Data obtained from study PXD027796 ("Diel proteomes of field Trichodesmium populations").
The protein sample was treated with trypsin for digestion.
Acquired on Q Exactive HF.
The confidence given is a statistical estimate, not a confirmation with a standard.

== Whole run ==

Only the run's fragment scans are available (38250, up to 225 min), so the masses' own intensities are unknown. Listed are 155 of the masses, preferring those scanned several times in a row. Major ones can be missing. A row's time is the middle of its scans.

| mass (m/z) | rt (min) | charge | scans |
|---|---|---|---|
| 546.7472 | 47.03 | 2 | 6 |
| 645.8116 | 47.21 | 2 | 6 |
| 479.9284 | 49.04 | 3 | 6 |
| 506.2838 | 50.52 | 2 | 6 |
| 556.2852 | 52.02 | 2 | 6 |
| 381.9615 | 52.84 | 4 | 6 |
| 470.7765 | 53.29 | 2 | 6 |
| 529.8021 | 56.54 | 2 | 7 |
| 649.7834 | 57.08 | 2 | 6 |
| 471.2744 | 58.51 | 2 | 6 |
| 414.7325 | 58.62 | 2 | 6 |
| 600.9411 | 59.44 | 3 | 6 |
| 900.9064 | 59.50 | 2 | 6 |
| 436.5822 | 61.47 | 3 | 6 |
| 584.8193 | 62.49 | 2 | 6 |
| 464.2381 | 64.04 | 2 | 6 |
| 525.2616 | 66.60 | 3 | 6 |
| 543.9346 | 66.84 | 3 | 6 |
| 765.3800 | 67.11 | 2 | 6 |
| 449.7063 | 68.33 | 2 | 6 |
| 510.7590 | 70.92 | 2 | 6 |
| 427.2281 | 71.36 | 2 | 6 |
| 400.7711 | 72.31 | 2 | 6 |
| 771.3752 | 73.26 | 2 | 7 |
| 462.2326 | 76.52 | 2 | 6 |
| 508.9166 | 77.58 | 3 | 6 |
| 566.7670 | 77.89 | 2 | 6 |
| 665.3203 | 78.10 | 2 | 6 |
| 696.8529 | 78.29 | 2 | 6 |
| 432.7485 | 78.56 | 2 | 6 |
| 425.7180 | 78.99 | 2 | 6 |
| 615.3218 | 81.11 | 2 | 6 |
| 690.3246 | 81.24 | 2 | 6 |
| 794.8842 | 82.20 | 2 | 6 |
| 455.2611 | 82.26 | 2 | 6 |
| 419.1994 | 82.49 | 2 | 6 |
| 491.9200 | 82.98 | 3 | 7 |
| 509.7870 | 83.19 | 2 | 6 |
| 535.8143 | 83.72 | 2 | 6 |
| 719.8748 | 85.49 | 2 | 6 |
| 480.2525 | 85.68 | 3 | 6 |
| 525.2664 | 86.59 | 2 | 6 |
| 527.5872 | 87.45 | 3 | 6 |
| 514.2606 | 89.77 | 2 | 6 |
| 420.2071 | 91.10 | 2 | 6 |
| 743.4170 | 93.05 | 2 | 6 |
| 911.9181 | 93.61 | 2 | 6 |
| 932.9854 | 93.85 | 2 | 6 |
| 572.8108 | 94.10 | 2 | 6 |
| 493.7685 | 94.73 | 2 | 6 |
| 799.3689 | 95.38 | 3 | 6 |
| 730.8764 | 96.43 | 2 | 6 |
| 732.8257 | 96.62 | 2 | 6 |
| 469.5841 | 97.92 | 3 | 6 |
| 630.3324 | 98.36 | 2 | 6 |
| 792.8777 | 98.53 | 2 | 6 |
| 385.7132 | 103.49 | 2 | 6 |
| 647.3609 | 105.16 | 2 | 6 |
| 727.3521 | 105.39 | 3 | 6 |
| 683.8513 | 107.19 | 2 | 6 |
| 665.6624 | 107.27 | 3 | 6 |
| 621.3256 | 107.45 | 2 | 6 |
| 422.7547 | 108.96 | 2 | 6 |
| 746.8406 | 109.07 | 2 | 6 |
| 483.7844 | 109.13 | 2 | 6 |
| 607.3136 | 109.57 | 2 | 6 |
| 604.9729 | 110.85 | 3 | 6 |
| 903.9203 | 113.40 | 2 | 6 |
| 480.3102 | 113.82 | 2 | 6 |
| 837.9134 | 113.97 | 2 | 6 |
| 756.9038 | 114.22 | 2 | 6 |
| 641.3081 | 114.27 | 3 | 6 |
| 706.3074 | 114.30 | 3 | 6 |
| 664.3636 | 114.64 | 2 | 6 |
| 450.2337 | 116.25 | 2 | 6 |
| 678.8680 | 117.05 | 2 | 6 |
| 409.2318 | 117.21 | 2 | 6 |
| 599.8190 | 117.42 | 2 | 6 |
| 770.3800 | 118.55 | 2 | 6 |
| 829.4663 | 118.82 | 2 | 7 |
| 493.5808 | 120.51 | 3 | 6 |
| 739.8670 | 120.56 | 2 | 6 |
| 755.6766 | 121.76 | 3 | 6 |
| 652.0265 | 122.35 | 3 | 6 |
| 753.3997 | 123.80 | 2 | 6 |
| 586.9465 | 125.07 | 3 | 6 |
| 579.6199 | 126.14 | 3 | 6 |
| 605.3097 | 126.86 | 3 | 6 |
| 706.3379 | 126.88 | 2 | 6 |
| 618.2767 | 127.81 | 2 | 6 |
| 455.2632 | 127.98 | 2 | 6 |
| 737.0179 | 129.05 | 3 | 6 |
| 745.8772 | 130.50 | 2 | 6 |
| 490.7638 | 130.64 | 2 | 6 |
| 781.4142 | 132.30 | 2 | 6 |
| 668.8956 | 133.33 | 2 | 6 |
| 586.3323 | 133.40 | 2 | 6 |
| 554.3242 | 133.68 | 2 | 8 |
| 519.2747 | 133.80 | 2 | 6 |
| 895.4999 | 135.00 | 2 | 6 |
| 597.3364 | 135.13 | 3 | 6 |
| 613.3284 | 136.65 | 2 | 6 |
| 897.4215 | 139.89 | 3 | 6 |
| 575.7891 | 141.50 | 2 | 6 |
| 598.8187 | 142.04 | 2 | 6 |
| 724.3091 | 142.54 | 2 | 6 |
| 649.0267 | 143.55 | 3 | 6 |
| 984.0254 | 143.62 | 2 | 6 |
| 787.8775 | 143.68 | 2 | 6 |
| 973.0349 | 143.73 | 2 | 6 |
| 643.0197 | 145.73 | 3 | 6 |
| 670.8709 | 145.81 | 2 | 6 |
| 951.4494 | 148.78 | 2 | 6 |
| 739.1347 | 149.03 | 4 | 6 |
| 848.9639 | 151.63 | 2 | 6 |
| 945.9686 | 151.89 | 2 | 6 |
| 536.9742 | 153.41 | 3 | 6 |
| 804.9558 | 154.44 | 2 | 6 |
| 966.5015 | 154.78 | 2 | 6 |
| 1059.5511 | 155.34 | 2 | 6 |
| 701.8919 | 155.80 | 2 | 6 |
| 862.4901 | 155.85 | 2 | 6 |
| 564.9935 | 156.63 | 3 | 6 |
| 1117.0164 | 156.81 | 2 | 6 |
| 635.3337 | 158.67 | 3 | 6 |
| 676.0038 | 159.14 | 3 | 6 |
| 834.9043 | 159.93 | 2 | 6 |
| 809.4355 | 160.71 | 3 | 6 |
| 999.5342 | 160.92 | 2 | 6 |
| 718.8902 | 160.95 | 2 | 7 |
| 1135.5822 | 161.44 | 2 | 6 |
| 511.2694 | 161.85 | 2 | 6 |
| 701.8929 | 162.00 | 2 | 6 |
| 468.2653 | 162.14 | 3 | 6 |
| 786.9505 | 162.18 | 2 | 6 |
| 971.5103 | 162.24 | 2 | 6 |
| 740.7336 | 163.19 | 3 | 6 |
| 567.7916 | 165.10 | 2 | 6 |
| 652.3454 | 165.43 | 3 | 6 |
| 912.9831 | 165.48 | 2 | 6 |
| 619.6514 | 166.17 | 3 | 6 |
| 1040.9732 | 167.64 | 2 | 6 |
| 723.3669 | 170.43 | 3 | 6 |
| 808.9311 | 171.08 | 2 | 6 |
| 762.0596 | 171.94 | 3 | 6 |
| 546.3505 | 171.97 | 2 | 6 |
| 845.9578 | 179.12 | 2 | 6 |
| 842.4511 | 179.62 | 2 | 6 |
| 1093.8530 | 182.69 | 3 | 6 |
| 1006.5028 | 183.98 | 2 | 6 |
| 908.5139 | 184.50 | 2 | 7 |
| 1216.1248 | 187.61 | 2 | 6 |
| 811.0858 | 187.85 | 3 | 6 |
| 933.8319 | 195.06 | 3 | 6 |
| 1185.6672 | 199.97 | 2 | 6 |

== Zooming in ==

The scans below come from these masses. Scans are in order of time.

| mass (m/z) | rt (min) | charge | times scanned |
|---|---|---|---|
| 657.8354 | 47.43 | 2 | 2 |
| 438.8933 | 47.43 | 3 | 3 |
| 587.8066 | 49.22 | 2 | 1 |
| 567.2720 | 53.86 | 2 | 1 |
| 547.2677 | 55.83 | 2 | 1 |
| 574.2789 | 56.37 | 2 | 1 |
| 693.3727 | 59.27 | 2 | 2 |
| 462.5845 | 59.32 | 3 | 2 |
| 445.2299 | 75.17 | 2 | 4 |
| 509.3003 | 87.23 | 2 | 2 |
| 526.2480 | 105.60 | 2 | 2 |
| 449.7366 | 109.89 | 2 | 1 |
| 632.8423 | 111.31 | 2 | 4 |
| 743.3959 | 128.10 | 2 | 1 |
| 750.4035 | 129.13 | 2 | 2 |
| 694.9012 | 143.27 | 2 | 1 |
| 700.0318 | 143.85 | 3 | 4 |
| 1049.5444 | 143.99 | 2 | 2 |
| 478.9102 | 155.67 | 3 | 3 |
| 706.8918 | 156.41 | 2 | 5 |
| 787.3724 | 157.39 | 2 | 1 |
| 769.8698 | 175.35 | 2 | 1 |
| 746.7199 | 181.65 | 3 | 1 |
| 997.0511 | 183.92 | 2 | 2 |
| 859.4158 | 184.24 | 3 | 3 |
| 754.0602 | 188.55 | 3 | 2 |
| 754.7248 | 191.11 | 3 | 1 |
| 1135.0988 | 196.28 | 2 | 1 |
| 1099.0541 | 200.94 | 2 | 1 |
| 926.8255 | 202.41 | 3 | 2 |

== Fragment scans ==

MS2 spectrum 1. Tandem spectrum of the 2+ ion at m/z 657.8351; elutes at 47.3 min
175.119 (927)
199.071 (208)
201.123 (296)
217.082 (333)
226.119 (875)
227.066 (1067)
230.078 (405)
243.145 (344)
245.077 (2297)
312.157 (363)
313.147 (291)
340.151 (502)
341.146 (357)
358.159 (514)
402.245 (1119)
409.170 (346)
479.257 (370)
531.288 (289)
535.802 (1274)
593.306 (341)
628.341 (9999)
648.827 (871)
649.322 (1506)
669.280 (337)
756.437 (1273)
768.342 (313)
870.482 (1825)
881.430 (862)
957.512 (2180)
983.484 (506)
Likeliest peptide: EDLSNKPENIR [99%]
Fragment annotation: {"628.341": "y5", "245.077": "b2", "957.512": "y8", "870.482": "y7", "649.322": "prec-NH3(2+)", "535.802": "y9(2+)", "756.437": "y6", "402.245": "y3", "227.066": "b2-H2O", "175.119": "y1", "648.827": "prec-H2O(2+)", "358.159": "b3", "340.151": "b3-H2O", "479.257": "y8(2+)", "341.146": "internal PEN", "243.145": "internal NK", "593.306": "y10(2+)", "217.082": "a2", "201.123": "internal LS", "531.288": "y4"}

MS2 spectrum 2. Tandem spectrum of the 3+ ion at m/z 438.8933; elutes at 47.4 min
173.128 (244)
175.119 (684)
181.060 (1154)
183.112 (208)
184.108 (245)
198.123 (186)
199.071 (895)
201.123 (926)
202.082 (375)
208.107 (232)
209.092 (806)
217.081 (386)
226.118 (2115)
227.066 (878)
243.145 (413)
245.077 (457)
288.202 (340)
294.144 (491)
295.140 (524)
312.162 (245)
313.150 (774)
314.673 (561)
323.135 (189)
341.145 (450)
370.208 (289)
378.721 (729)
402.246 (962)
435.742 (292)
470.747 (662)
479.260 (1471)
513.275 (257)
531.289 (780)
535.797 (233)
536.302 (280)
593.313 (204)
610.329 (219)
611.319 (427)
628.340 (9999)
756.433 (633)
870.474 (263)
Same neutral mass as scan 1, at another charge and at about the same time. Recurring here: that scan's y3, y4, y5, y6, y7, y8(2+), y9(2+) and y10(2+).
Likeliest peptide: EDLSNKPENIR [99%]
Fragment annotation: {"628.340": "y5", "479.260": "y8(2+)", "402.246": "y3", "201.123": "internal LS", "227.066": "b2-H2O", "531.289": "y4", "378.721": "y6(2+)", "175.119": "y1", "470.747": "y8-NH3(2+)", "756.433": "y6", "314.673": "y5(2+)", "245.077": "b2", "341.145": "internal PEN", "611.319": "y5-NH3", "243.145": "internal NK", "217.081": "a2", "202.082": "internal SN", "288.202": "y2", "435.742": "y7(2+)", "370.208": "y6-NH3(2+)", "536.302": "y9(2+) isotope", "870.474": "y7", "513.275": "y4-H2O", "173.128": "internal LS-CO", "535.797": "y9(2+)", "610.329": "y5-H2O", "183.112": "internal LS-H2O", "593.313": "y10(2+)", "323.135": "internal PEN-H2O"}

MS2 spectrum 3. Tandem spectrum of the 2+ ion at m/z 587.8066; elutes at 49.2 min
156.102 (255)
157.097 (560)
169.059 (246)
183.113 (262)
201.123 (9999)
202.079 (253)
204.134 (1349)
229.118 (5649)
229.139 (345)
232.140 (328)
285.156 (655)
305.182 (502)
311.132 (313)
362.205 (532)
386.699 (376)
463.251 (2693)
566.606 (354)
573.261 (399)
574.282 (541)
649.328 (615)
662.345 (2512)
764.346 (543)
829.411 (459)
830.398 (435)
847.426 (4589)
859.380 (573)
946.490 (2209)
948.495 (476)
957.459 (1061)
Likeliest peptide: DIVGQAQTGTGK [99%]
Fragment annotation: {"201.123": "a2", "229.118": "b2", "847.426": "y9", "463.251": "y5", "662.345": "y7", "946.490": "y10", "204.134": "y2", "285.156": "internal VGQ", "157.097": "internal VG", "574.282": "y6-NH3", "362.205": "y4", "305.182": "y3", "829.411": "y9-H2O", "830.398": "y9-NH3", "386.699": "y8-H2O(2+)"}

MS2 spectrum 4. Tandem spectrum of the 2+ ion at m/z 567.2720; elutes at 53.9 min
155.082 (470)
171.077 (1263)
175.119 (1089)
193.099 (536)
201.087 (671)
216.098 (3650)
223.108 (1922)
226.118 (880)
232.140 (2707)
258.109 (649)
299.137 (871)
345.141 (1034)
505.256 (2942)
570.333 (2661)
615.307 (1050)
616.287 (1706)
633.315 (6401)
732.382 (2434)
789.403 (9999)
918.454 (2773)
Likeliest peptide: SGAEGVQC(+57.02)IGR [99%]
Fragment annotation: {"789.403": "y7", "633.315": "y5", "216.098": "b3", "505.256": "y4", "918.454": "y8", "232.140": "y2", "732.382": "y6", "616.287": "y5-NH3", "175.119": "y1", "345.141": "b4", "201.087": "internal AE", "258.109": "internal GAE"}

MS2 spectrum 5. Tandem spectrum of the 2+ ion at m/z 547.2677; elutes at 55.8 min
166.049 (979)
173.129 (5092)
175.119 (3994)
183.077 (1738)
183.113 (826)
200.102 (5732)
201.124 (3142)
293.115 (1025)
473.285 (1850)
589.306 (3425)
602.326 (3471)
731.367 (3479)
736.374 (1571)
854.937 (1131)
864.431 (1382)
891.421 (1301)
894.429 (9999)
Likeliest peptide: no reliable match

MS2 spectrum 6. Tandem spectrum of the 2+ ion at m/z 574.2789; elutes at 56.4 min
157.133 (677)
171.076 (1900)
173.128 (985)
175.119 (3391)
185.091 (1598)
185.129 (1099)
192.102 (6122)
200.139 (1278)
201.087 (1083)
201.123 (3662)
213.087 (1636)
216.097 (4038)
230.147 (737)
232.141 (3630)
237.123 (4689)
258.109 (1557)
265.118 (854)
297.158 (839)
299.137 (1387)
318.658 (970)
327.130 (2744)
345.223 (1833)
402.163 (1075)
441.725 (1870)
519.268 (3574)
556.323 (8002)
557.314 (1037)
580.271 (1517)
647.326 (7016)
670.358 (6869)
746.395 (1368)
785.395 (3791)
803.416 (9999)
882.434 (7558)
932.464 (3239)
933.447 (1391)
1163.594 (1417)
Against scan 4, the neutral mass is about 14.01 Da heavier. Recurring here: scan 4's b3, y1 and y2. Shifted by that mass: that scan's y4 to 519.268, y5 to 647.326, y6 to 746.395, y7 to 803.416, y8 to 932.464.
Likeliest peptide: SGAEGVQC(+71.04)IGR [90%]
Fragment annotation: {"803.416": "y7", "647.326": "y5", "216.097": "b3", "232.141": "y2", "519.268": "y4", "175.119": "y1", "932.464": "y8", "327.130": "b4-H2O", "345.223": "y3", "258.109": "internal GAE", "746.395": "y6", "402.163": "b5"}

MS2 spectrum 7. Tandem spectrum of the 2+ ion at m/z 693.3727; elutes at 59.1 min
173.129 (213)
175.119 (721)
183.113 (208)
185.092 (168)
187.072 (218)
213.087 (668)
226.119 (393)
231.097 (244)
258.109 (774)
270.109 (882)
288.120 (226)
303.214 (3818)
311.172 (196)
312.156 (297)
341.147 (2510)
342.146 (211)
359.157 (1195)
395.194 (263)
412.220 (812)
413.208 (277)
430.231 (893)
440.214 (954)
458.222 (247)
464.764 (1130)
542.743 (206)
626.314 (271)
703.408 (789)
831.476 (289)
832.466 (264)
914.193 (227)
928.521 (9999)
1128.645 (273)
Likeliest peptide: AGETVPQATLDKR [99%]
Fragment annotation: {"928.521": "y8", "303.214": "y2", "341.147": "b4-H2O", "359.157": "b4", "464.764": "y8(2+)", "440.214": "b5-H2O", "430.231": "a5", "270.109": "internal GET-H2O", "703.408": "y6", "258.109": "b3", "175.119": "y1", "213.087": "internal ET-H2O", "226.119": "internal PQ", "831.476": "y7", "1128.645": "y10", "626.314": "internal PQATLD", "458.222": "b5", "231.097": "internal ET", "288.120": "internal GET", "187.072": "internal GE"}

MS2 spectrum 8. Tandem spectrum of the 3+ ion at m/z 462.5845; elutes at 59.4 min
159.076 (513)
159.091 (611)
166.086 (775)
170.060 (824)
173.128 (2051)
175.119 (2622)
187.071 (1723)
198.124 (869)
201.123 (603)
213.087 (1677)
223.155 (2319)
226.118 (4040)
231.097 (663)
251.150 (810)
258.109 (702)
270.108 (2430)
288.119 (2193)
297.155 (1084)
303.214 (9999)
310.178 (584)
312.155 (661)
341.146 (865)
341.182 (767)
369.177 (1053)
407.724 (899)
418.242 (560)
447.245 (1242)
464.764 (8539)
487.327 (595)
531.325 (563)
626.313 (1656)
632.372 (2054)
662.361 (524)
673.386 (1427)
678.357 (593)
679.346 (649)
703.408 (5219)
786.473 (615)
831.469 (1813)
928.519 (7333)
Same neutral mass as scan 7, at another charge and at about the same time. The peaks in common include that scan's b3, y1, y2, y6, y7, y8 and y8(2+).
Likeliest peptide: AGETVPQATLDKR [99%]
Fragment annotation: {"303.214": "y2", "464.764": "y8(2+)", "928.519": "y8", "703.408": "y6", "226.118": "internal PQ", "175.119": "y1", "270.108": "internal GET-H2O", "288.119": "internal GET", "632.372": "y5", "173.128": "internal TV-CO", "831.469": "y7", "187.071": "internal GE", "213.087": "internal ET-H2O", "626.313": "internal PQATLD", "297.155": "internal PQA", "407.724": "y7-NH3(2+)", "198.124": "internal PQ-CO", "341.146": "b4-H2O", "258.109": "b3", "231.097": "internal ET", "201.123": "internal TV", "531.325": "y4", "418.242": "y3", "159.076": "internal GE-CO"}

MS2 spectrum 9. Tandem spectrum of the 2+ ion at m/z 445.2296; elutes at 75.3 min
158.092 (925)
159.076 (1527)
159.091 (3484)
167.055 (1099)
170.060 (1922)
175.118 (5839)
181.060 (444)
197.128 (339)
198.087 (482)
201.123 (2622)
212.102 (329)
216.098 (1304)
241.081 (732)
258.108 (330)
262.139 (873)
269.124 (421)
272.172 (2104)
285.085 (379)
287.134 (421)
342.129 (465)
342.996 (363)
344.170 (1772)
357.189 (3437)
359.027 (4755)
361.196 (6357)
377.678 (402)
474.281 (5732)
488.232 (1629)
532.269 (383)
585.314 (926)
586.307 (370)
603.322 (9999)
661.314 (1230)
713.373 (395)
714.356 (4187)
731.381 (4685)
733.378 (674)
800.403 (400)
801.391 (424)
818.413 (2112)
Likeliest peptide: ASQELWR [95%]
Fragment annotation: {"603.322": "y4", "361.196": "y2", "175.118": "y1", "474.281": "y3", "731.381": "y5", "714.356": "y5-NH3", "159.091": "Imm-W", "357.189": "y5-H2O(2+)", "818.413": "y6", "344.170": "y2-NH3", "159.076": "b2", "216.098": "internal SQ", "585.314": "y4-H2O", "158.092": "y1-NH3", "198.087": "internal SQ-H2O", "801.391": "y6-NH3", "269.124": "b3-H2O", "287.134": "b3", "800.403": "y6-H2O", "713.373": "y5-H2O", "258.108": "internal QE"}

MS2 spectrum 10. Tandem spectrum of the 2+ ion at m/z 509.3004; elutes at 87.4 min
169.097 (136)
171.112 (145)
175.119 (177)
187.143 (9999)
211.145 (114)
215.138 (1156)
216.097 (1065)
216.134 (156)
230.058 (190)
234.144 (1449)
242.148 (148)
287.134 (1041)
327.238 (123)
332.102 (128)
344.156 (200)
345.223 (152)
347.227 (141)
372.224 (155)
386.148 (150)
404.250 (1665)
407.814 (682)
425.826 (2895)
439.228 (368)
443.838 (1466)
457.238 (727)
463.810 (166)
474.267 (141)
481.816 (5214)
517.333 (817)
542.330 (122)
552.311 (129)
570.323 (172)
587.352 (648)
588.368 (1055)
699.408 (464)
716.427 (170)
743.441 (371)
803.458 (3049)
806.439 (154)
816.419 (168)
Likeliest peptide: TISQALGISK [99%]
Fragment annotation: {"187.143": "a2", "803.458": "y8", "404.250": "y4", "234.144": "y2", "215.138": "b2", "216.097": "internal SQ", "588.368": "y6", "287.134": "internal SQA", "517.333": "y5", "716.427": "y7", "216.134": "y2-H2O", "242.148": "internal ALG", "171.112": "internal LG", "347.227": "y3"}

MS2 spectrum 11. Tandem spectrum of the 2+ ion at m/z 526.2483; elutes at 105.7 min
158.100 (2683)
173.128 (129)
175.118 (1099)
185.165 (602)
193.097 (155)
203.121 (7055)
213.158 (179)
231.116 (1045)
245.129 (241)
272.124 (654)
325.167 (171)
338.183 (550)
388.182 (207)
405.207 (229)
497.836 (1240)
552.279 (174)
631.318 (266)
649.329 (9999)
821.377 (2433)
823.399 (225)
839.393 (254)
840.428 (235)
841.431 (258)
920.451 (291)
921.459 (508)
Likeliest peptide: MVGDPFTER [99%]
Fragment annotation: {"649.329": "y5", "203.121": "a2", "821.377": "y7", "175.118": "y1", "231.116": "b2", "272.124": "internal VGD", "920.451": "y8", "631.318": "y5-H2O", "245.129": "internal PF", "405.207": "y3", "388.182": "y3-NH3", "552.279": "y4", "325.167": "y5(2+)"}

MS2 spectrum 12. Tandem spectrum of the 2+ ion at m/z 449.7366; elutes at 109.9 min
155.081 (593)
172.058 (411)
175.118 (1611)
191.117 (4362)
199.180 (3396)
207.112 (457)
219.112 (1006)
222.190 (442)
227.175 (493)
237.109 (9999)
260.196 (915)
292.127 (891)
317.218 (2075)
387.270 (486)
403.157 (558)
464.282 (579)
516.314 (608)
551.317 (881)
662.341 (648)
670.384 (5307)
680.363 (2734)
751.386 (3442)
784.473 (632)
Likeliest peptide: FAESFGLK [99%]
Fragment annotation: {"191.117": "a2", "751.386": "y7", "680.363": "y6", "317.218": "y3", "219.112": "b2", "260.196": "y2", "292.127": "internal SFG", "551.317": "y5", "662.341": "y6-H2O", "464.282": "y4"}

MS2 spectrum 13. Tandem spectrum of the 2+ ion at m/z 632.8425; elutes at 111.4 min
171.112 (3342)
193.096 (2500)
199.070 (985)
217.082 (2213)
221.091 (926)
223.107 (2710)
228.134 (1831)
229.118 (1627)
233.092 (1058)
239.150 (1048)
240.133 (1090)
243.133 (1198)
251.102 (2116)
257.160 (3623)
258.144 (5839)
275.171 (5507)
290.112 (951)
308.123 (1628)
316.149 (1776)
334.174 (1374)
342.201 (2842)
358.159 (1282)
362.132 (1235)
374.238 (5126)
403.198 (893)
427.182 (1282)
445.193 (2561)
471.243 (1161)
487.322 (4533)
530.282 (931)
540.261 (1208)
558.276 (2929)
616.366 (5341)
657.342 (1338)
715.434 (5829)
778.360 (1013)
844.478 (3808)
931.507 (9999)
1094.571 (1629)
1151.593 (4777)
Likeliest peptide: IGYSEVELVQK [99%]
Fragment annotation: {"931.507": "y8", "258.144": "y2-NH3", "715.434": "y6", "275.171": "y2", "616.366": "y5", "374.238": "y3", "1151.593": "y10", "487.322": "y4", "844.478": "y7", "257.160": "y2-H2O", "171.112": "b2", "342.201": "internal VEL", "223.107": "internal YS-CO", "445.193": "internal SEVE", "193.096": "internal GY-CO", "217.082": "internal SE", "251.102": "internal YS", "228.134": "internal VQ", "316.149": "internal SEV", "1094.571": "y9", "308.123": "internal GYS", "229.118": "internal EV", "334.174": "b3", "358.159": "internal EVE", "243.133": "internal EL", "471.243": "internal EVEL", "233.092": "internal YS-H2O", "778.360": "b7", "199.070": "internal SE-H2O", "290.112": "internal GYS-H2O", "221.091": "internal GY", "403.198": "b4-H2O"}

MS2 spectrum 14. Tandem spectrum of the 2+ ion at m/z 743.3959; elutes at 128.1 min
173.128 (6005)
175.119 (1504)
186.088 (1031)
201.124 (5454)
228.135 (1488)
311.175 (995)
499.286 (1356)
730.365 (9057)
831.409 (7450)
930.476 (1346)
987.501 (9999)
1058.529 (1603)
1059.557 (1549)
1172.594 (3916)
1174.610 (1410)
Likeliest peptide: SLLNAGVTPC(+57.02)GLGAR [99%]
Fragment annotation: {"987.501": "y10", "730.365": "y7", "831.409": "y8", "173.128": "a2", "201.124": "b2", "1172.594": "y12", "1058.529": "y11", "175.119": "y1", "228.135": "internal LN", "499.286": "b5", "930.476": "y9", "186.088": "internal NA"}

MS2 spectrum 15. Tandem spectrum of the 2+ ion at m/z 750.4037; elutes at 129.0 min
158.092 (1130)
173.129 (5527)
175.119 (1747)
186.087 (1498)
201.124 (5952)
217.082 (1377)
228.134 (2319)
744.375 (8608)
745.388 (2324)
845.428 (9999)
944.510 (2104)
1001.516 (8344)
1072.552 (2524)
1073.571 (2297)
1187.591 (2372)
Against scan 14, this peptide measures about 14.02 Da heavier. Shared peaks include that scan's b2 and y1. Shifted by that mass: scan 14's y7 to 744.375, y8 to 845.428, y9 to 944.510, y10 to 1001.516, y11 to 1072.552.
Likeliest peptide: SLLNAGVTPC(+71.04)GLGAR [70%]
Fragment annotation: {"845.428": "y8", "744.375": "y7", "1001.516": "y10", "201.124": "b2", "173.129": "a2", "1072.552": "y11", "228.134": "internal LN", "944.510": "y9", "175.119": "y1", "186.087": "internal NA", "158.092": "y1-NH3"}

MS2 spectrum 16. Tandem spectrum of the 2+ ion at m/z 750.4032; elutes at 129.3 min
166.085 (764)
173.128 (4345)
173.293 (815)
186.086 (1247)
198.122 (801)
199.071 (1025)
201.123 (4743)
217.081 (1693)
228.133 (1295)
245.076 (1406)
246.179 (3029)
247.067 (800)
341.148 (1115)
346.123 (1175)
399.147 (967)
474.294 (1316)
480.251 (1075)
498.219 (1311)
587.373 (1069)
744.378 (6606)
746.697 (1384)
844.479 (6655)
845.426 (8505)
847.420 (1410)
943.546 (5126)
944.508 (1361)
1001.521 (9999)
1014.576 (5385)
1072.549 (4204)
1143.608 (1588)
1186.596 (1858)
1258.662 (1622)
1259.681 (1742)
Against scan 14, this peptide measures about 14.01 Da heavier. The peaks in common include scan 14's b2. Shifted by that mass: scan 14's y7 to 744.378, y8 to 845.426, y9 to 944.508, y10 to 1001.521, y11 to 1072.549.
Likeliest peptide: SLLNAGVTPC(+57.02)GLGAR(+14.02) [80%]
Fragment annotation: {"1001.521": "y10", "845.426": "y8", "744.378": "y7", "201.123": "b2", "173.128": "a2", "1072.549": "y11", "1186.596": "y12", "944.508": "y9", "228.133": "internal LN", "186.086": "internal NA"}

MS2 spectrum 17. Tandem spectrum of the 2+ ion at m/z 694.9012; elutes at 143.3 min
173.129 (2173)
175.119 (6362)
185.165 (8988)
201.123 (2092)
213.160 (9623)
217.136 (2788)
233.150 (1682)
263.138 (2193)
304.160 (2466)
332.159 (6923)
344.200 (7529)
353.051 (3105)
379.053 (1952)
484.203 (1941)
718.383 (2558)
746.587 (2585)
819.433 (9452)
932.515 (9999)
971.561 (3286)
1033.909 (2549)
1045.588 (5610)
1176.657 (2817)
Likeliest peptide: LVMLLTNTQSIR [99%]
Fragment annotation: {"932.515": "y8", "213.160": "b2", "819.433": "y7", "185.165": "a2", "344.200": "b3", "175.119": "y1", "1045.588": "y9", "718.383": "y6", "173.129": "internal SI-CO", "201.123": "internal SI"}

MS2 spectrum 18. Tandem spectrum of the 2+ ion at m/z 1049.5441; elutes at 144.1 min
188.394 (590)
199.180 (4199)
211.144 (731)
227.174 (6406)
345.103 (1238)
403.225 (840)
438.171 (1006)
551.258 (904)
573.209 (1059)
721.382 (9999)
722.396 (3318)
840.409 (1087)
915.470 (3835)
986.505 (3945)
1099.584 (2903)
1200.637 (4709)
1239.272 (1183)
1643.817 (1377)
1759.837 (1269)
Likeliest peptide: LLIDDNDVTIAGHPSNYLK [90%]
Fragment annotation: {"721.382": "y6", "227.174": "b2", "1200.637": "y11", "199.180": "a2", "986.505": "y9", "915.470": "y8", "1099.584": "y10", "1643.817": "y15", "345.103": "internal DDN"}

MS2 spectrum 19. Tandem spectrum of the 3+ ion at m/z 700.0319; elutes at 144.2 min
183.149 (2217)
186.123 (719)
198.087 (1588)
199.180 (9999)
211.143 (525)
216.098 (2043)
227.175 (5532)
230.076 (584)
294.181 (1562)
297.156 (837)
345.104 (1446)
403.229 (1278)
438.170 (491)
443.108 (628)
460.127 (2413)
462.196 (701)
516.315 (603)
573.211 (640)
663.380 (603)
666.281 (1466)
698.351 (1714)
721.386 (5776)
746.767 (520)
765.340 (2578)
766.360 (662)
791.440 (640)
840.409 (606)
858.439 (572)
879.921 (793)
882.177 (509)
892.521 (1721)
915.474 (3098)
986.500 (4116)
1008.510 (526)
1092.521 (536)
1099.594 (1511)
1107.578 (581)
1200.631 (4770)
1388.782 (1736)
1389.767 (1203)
The same neutral mass as scan 18, in a different charge state and at about the same time. Recurring here: scan 18's b2, y6, y8, y9, y10 and y11.
Likeliest peptide: LLIDDNDVTIAGHPSNYLK [90%]
Fragment annotation: {"199.180": "a2", "721.386": "y6", "227.175": "b2", "1200.631": "y11", "986.500": "y9", "915.474": "y8", "460.127": "internal DDND", "1099.594": "y10", "345.104": "internal DDN", "879.921": "y16(2+)", "462.196": "internal PSNY", "230.076": "internal DN", "858.439": "y7"}

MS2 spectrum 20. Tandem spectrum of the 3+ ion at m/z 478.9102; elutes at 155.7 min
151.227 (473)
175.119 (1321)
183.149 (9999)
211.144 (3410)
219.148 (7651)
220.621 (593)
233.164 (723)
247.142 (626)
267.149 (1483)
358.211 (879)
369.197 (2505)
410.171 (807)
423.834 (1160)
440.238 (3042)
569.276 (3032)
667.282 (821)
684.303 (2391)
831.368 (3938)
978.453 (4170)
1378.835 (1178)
Likeliest peptide: FVPIFFDEAGHR [99%]
Fragment annotation: {"183.149": "internal PI-CO", "219.148": "a2", "978.453": "y8", "831.368": "y7", "211.144": "internal PI", "440.238": "y4", "569.276": "y5", "369.197": "y3", "684.303": "y6", "175.119": "y1", "358.211": "internal PIF", "667.282": "y6-NH3", "410.171": "internal FFD", "247.142": "b2", "220.621": "y4(2+)"}

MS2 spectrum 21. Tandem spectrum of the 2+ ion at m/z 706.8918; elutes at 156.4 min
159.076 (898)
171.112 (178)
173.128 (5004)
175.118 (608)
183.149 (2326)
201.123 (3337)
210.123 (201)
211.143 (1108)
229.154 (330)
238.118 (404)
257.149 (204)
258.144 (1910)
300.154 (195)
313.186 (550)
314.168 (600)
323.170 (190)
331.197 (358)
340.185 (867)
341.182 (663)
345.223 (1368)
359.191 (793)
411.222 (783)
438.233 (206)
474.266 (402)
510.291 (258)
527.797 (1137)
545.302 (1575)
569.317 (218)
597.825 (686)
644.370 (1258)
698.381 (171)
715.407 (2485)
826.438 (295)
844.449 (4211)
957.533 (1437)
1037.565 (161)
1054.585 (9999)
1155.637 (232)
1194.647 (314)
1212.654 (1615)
Likeliest peptide: SLGTPIEAVAE(+14.02)GVR [70%]; alternatively SLGTPIEAVAEGVR(+14.02) [5%]
Fragment annotation (first sequence): {"1054.585": "y10", "173.128": "a2", "844.449": "y8", "201.123": "b2", "715.407": "y7", "183.149": "internal PI-CO", "258.144": "b3", "1212.654": "y12", "545.302": "y5", "957.533": "y9", "644.370": "y6", "527.797": "y10(2+)", "211.143": "internal PI", "159.076": "internal GT", "340.185": "internal PIE", "359.191": "b4", "411.222": "internal PIEA", "597.825": "y12-H2O(2+)", "341.182": "b4-H2O", "175.118": "y1", "314.168": "internal IEA", "474.266": "y4", "331.197": "a4", "1194.647": "y12-H2O", "826.438": "y8-H2O", "510.291": "internal PIEAV", "1155.637": "y11", "569.317": "y11-H2O(2+)", "438.233": "b5-H2O", "300.154": "internal EAV", "171.112": "internal LG", "1037.565": "y10-NH3"}

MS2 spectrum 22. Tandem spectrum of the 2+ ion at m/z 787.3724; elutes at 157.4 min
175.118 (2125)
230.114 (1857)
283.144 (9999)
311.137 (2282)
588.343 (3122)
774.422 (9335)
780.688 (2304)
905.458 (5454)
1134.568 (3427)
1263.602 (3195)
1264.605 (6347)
Likeliest peptide: FYETQMWQIATR [90%]
Fragment annotation: {"283.144": "a2", "774.422": "y6", "905.458": "y7", "1134.568": "y9", "1263.602": "y10", "588.343": "y5", "311.137": "b2", "175.118": "y1", "230.114": "internal TQ"}

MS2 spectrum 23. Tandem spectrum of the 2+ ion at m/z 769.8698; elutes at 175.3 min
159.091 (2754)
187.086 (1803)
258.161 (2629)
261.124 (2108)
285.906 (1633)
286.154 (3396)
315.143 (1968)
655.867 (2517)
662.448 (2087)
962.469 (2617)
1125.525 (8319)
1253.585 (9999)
Likeliest peptide: VWQYYVSAIMEK + a sodium ion in place of a proton (+21.982 Da) (site open) [40%]
Fragment annotation: {"1253.585": "y10", "1125.525": "y9", "286.154": "b2", "159.091": "Imm-W", "258.161": "a2", "962.469": "y8", "315.143": "internal WQ"}

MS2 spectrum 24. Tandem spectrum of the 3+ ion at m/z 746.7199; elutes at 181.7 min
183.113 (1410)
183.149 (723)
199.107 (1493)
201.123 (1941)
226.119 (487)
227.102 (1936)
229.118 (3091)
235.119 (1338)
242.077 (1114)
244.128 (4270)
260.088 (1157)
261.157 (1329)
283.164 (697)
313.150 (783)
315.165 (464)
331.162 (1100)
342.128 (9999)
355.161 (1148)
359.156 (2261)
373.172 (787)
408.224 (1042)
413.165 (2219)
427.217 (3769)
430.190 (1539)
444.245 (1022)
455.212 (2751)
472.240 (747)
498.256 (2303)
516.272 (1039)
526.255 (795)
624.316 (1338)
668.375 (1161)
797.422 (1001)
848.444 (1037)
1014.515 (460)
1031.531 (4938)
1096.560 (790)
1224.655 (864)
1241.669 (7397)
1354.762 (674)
Likeliest peptide: LDSGVAPEDIPLPHEFLFNK [99%]
Fragment annotation: {"342.128": "internal PED", "1241.669": "y10", "1031.531": "y8", "244.128": "y2-NH3", "229.118": "b2", "455.212": "internal PEDI", "359.156": "internal DSGV", "413.165": "internal APED", "201.123": "a2", "227.102": "internal PE", "199.107": "internal PE-CO", "235.119": "internal PH", "624.316": "internal PHEFL", "261.157": "y2", "668.375": "y5", "260.088": "internal DSG", "355.161": "b4-H2O", "242.077": "internal DSG-H2O", "408.224": "y3", "516.272": "y8(2+)", "848.444": "y14(2+)", "444.245": "a5", "797.422": "y6", "1224.655": "y10-NH3", "373.172": "b4", "472.240": "b5", "1354.762": "y11", "315.165": "internal SGVA", "1014.515": "y8-NH3"}

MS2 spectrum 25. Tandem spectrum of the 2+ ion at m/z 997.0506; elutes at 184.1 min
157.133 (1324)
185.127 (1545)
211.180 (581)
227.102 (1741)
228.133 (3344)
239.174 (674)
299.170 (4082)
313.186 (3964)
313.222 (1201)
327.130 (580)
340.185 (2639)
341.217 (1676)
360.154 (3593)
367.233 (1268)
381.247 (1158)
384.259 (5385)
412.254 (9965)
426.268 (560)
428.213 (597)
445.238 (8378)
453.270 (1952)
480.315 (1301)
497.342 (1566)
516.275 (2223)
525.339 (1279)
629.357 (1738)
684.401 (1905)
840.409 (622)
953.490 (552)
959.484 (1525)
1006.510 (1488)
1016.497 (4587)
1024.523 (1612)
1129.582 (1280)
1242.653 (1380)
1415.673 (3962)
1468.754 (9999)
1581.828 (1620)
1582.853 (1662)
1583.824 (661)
Likeliest peptide: AIAGVLPELIGGSADLAPSNK [99%]
Fragment annotation: {"1468.754": "y15", "412.254": "b5", "445.238": "y4", "384.259": "a5", "1016.497": "y11", "313.186": "b4", "228.133": "internal AGV", "340.185": "internal LPE", "516.275": "y5", "453.270": "internal LPEL", "227.102": "internal PE", "629.357": "y6", "341.217": "internal IAGV", "1581.828": "y16", "497.342": "a6", "185.127": "b2", "959.484": "y10", "1242.653": "y13", "157.133": "a2", "1129.582": "y12", "525.339": "b6", "367.233": "internal GVLP", "428.213": "y4-NH3"}

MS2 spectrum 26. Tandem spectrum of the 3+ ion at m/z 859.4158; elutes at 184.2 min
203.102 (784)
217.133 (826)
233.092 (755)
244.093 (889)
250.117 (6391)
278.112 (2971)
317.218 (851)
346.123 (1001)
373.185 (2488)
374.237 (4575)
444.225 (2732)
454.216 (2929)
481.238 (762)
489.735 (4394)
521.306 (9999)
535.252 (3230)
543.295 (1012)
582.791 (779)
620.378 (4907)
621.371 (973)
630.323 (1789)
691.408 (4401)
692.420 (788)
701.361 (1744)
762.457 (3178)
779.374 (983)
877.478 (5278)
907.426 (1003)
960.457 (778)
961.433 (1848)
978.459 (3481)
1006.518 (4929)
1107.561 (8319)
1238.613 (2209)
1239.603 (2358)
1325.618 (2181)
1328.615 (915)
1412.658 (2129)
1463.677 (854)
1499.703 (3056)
Likeliest peptide: NYKEPFQAVSSSMTEDAAVFGGLK [99%]
Fragment annotation: {"521.306": "y5", "1107.561": "y11", "250.117": "a2", "877.478": "y9", "1006.518": "y10", "620.378": "y6", "374.237": "y4", "691.408": "y7", "489.735": "b8(2+)", "978.459": "b8", "535.252": "b4", "762.457": "y8", "1499.703": "y15", "278.112": "b2", "454.216": "b7(2+)", "444.225": "internal PFQA", "373.185": "internal PFQ", "1238.613": "y12", "1325.618": "y13", "1412.658": "y14", "961.433": "b8-NH3", "630.323": "internal PFQAVS", "907.426": "b7", "346.123": "internal TED", "779.374": "b6", "317.218": "y3", "582.791": "b10(2+)", "960.457": "b8-H2O", "233.092": "internal MT"}

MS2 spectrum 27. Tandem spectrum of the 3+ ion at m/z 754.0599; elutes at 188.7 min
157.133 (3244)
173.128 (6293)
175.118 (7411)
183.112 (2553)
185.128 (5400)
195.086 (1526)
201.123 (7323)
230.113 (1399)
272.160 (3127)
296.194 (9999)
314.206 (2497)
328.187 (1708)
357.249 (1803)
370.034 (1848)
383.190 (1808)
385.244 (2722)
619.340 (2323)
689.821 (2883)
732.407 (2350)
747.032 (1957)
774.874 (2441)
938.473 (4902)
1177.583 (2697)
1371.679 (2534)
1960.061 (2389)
Likeliest peptide: LSLAIVDIGHQTTDFLM(+15.99)VDR [35%]
Fragment annotation: {"296.194": "b3-H2O", "175.118": "y1", "201.123": "b2", "173.128": "a2", "185.128": "internal LA", "157.133": "internal LA-CO", "272.160": "internal SLA", "689.821": "y11(2+)", "385.244": "b4", "1177.583": "y10-CH4SO", "183.112": "b2-H2O", "314.206": "b3", "774.874": "y13(2+)", "357.249": "a4", "328.187": "internal IVD", "195.086": "internal GH", "230.113": "internal QT"}

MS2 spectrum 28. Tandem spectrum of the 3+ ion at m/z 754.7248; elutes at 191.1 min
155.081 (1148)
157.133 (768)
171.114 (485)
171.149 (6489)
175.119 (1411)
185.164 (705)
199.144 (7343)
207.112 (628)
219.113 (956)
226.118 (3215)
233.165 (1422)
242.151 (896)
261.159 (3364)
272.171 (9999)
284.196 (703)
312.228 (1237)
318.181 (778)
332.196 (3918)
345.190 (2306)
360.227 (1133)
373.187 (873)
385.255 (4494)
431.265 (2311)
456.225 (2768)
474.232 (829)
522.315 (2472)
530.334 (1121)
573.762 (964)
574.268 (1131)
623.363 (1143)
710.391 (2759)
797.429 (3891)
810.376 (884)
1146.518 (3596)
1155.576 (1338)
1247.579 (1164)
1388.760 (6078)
Likeliest peptide: VVLFALPGAFTPTC(+47.98)SSTHLPR [85%]
Fragment annotation: {"272.171": "y2", "199.144": "b2", "171.149": "a2", "385.255": "y3", "332.196": "internal LFA", "797.429": "y7", "1146.518": "y10", "261.159": "internal LF", "226.118": "internal PGA", "710.391": "y6", "522.315": "y4", "431.265": "internal VLFA", "233.165": "internal LF-CO", "175.119": "y1", "312.228": "b3", "155.081": "internal PG", "623.363": "y5", "360.227": "internal VLF", "574.268": "y10(2+) isotope", "530.334": "b5", "573.762": "y10(2+)", "219.113": "internal FA", "810.376": "y15(2+)", "373.187": "internal PGAF", "474.232": "internal PGAFT"}

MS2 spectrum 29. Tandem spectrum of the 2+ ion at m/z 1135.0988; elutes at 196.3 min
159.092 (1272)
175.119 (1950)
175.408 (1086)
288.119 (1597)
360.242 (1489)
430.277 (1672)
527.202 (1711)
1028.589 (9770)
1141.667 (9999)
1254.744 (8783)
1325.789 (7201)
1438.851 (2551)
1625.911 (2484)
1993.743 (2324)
Likeliest peptide: TEGWNGADLALLTNQAALAAIR [90%]
Fragment annotation: {"1141.667": "y11", "1028.589": "y10", "1254.744": "y12", "1325.789": "y13", "175.119": "y1", "430.277": "y4", "288.119": "b3", "159.092": "Imm-W"}

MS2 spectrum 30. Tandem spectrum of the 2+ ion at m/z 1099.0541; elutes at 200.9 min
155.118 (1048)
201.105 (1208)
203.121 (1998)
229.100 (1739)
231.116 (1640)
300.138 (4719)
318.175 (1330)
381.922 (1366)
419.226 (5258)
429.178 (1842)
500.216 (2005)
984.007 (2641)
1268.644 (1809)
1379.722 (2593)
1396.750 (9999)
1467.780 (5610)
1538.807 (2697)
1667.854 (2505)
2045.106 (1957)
Likeliest peptide: VMPMAEAAPLGDLFITVTGNK + a sodium ion in place of a proton (+21.982 Da) (site open) [40%]
Fragment annotation: {"1396.750": "y13", "1467.780": "y14", "419.226": "y4", "300.138": "internal PMA", "1538.807": "y15", "984.007": "y19(2+)", "1379.722": "y13-NH3", "1667.854": "y16", "500.216": "internal PMAEA", "203.121": "a2", "429.178": "internal PMAE", "229.100": "internal MP", "231.116": "b2", "318.175": "y3", "201.105": "internal MP-CO"}

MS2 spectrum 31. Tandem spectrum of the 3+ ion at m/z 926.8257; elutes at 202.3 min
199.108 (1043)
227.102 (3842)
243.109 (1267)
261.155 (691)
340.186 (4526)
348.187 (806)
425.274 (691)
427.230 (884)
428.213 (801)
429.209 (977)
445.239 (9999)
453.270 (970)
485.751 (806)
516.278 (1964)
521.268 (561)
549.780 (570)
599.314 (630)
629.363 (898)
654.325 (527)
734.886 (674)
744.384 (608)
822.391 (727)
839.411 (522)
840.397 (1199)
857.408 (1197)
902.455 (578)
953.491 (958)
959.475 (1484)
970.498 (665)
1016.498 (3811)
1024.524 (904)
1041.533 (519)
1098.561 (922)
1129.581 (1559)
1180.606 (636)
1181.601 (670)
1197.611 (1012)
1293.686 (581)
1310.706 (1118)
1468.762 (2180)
Against scan 25, the neutral mass is about 785.37 Da heavier. The peaks in common include that scan's y4, y5, y6, y10, y11, y12 and y15. Moved by the same mass: scan 25's b2 to 970.498 (b10 here), b4 to 1098.561 (b12 here), b5 to 1197.611 (b13 here), b6 to 1310.706 (b14 here).
Likeliest peptide: NQSGATLNAIAGVLPELIGGSADLAPSNK [99%]
Fragment annotation: {"445.239": "y4", "340.186": "internal LPE", "227.102": "internal PE", "1016.498": "y11", "1468.762": "y15", "516.278": "y5", "1129.581": "y12", "959.475": "y10", "243.109": "b2", "857.408": "b9", "1310.706": "b14", "199.108": "internal PE-CO", "1197.611": "b13", "453.270": "internal LPEL", "1098.561": "b12", "629.363": "y6", "427.230": "y4-H2O", "348.187": "y3", "428.213": "y4-NH3", "261.155": "y2", "734.886": "y15(2+)", "1181.601": "b13-NH3 isotope", "970.498": "b10", "1180.606": "b13-NH3", "744.384": "y7", "1293.686": "b14-NH3", "902.455": "y9", "654.325": "b7-H2O", "1041.533": "b11"}

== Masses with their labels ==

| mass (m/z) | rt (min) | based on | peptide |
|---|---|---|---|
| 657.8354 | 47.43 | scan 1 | EDLSNKPENIR |
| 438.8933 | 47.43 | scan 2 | EDLSNKPENIR |
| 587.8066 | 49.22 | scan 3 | DIVGQAQTGTGK |
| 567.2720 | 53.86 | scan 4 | SGAEGVQC(+57.02)IGR |
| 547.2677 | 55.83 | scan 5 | unknown |
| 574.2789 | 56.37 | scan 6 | SGAEGVQC(+71.04)IGR |
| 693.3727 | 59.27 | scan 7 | AGETVPQATLDKR |
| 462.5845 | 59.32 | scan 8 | AGETVPQATLDKR |
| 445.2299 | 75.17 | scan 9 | ASQELWR |
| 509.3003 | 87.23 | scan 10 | TISQALGISK |
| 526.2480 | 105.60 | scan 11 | MVGDPFTER |
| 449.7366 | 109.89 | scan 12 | FAESFGLK |
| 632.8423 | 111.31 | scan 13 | IGYSEVELVQK |
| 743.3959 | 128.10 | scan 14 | SLLNAGVTPC(+57.02)GLGAR |
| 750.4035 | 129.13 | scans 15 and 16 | SLLNAGVTPC(+57.02)GLGAR(+14.02) (uncertain) |
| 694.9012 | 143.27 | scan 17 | LVMLLTNTQSIR |
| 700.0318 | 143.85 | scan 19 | LLIDDNDVTIAGHPSNYLK |
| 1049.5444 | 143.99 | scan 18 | LLIDDNDVTIAGHPSNYLK |
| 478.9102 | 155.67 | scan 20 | FVPIFFDEAGHR |
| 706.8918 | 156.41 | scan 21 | SLGTPIEAVAE(+14.02)GVR (uncertain) |
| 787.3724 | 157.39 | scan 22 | FYETQMWQIATR |
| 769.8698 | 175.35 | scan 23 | VWQYYVSAIMEK + a sodium ion in place of a proton (+21.982 Da) (site open) (only a guess) |
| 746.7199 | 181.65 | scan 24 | LDSGVAPEDIPLPHEFLFNK |
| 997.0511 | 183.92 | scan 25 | AIAGVLPELIGGSADLAPSNK |
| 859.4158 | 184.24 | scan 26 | NYKEPFQAVSSSMTEDAAVFGGLK |
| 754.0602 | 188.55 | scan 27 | LSLAIVDIGHQTTDFLM(+15.99)VDR (only a guess) |
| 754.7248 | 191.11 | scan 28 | VVLFALPGAFTPTC(+47.98)SSTHLPR |
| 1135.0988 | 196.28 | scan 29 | TEGWNGADLALLTNQAALAAIR |
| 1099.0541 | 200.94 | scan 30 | VMPMAEAAPLGDLFITVTGNK with a sodium ion in place of a proton (+21.982 Da); the site is not settled (only a guess) |
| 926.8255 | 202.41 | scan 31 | NQSGATLNAIAGVLPELIGGSADLAPSNK |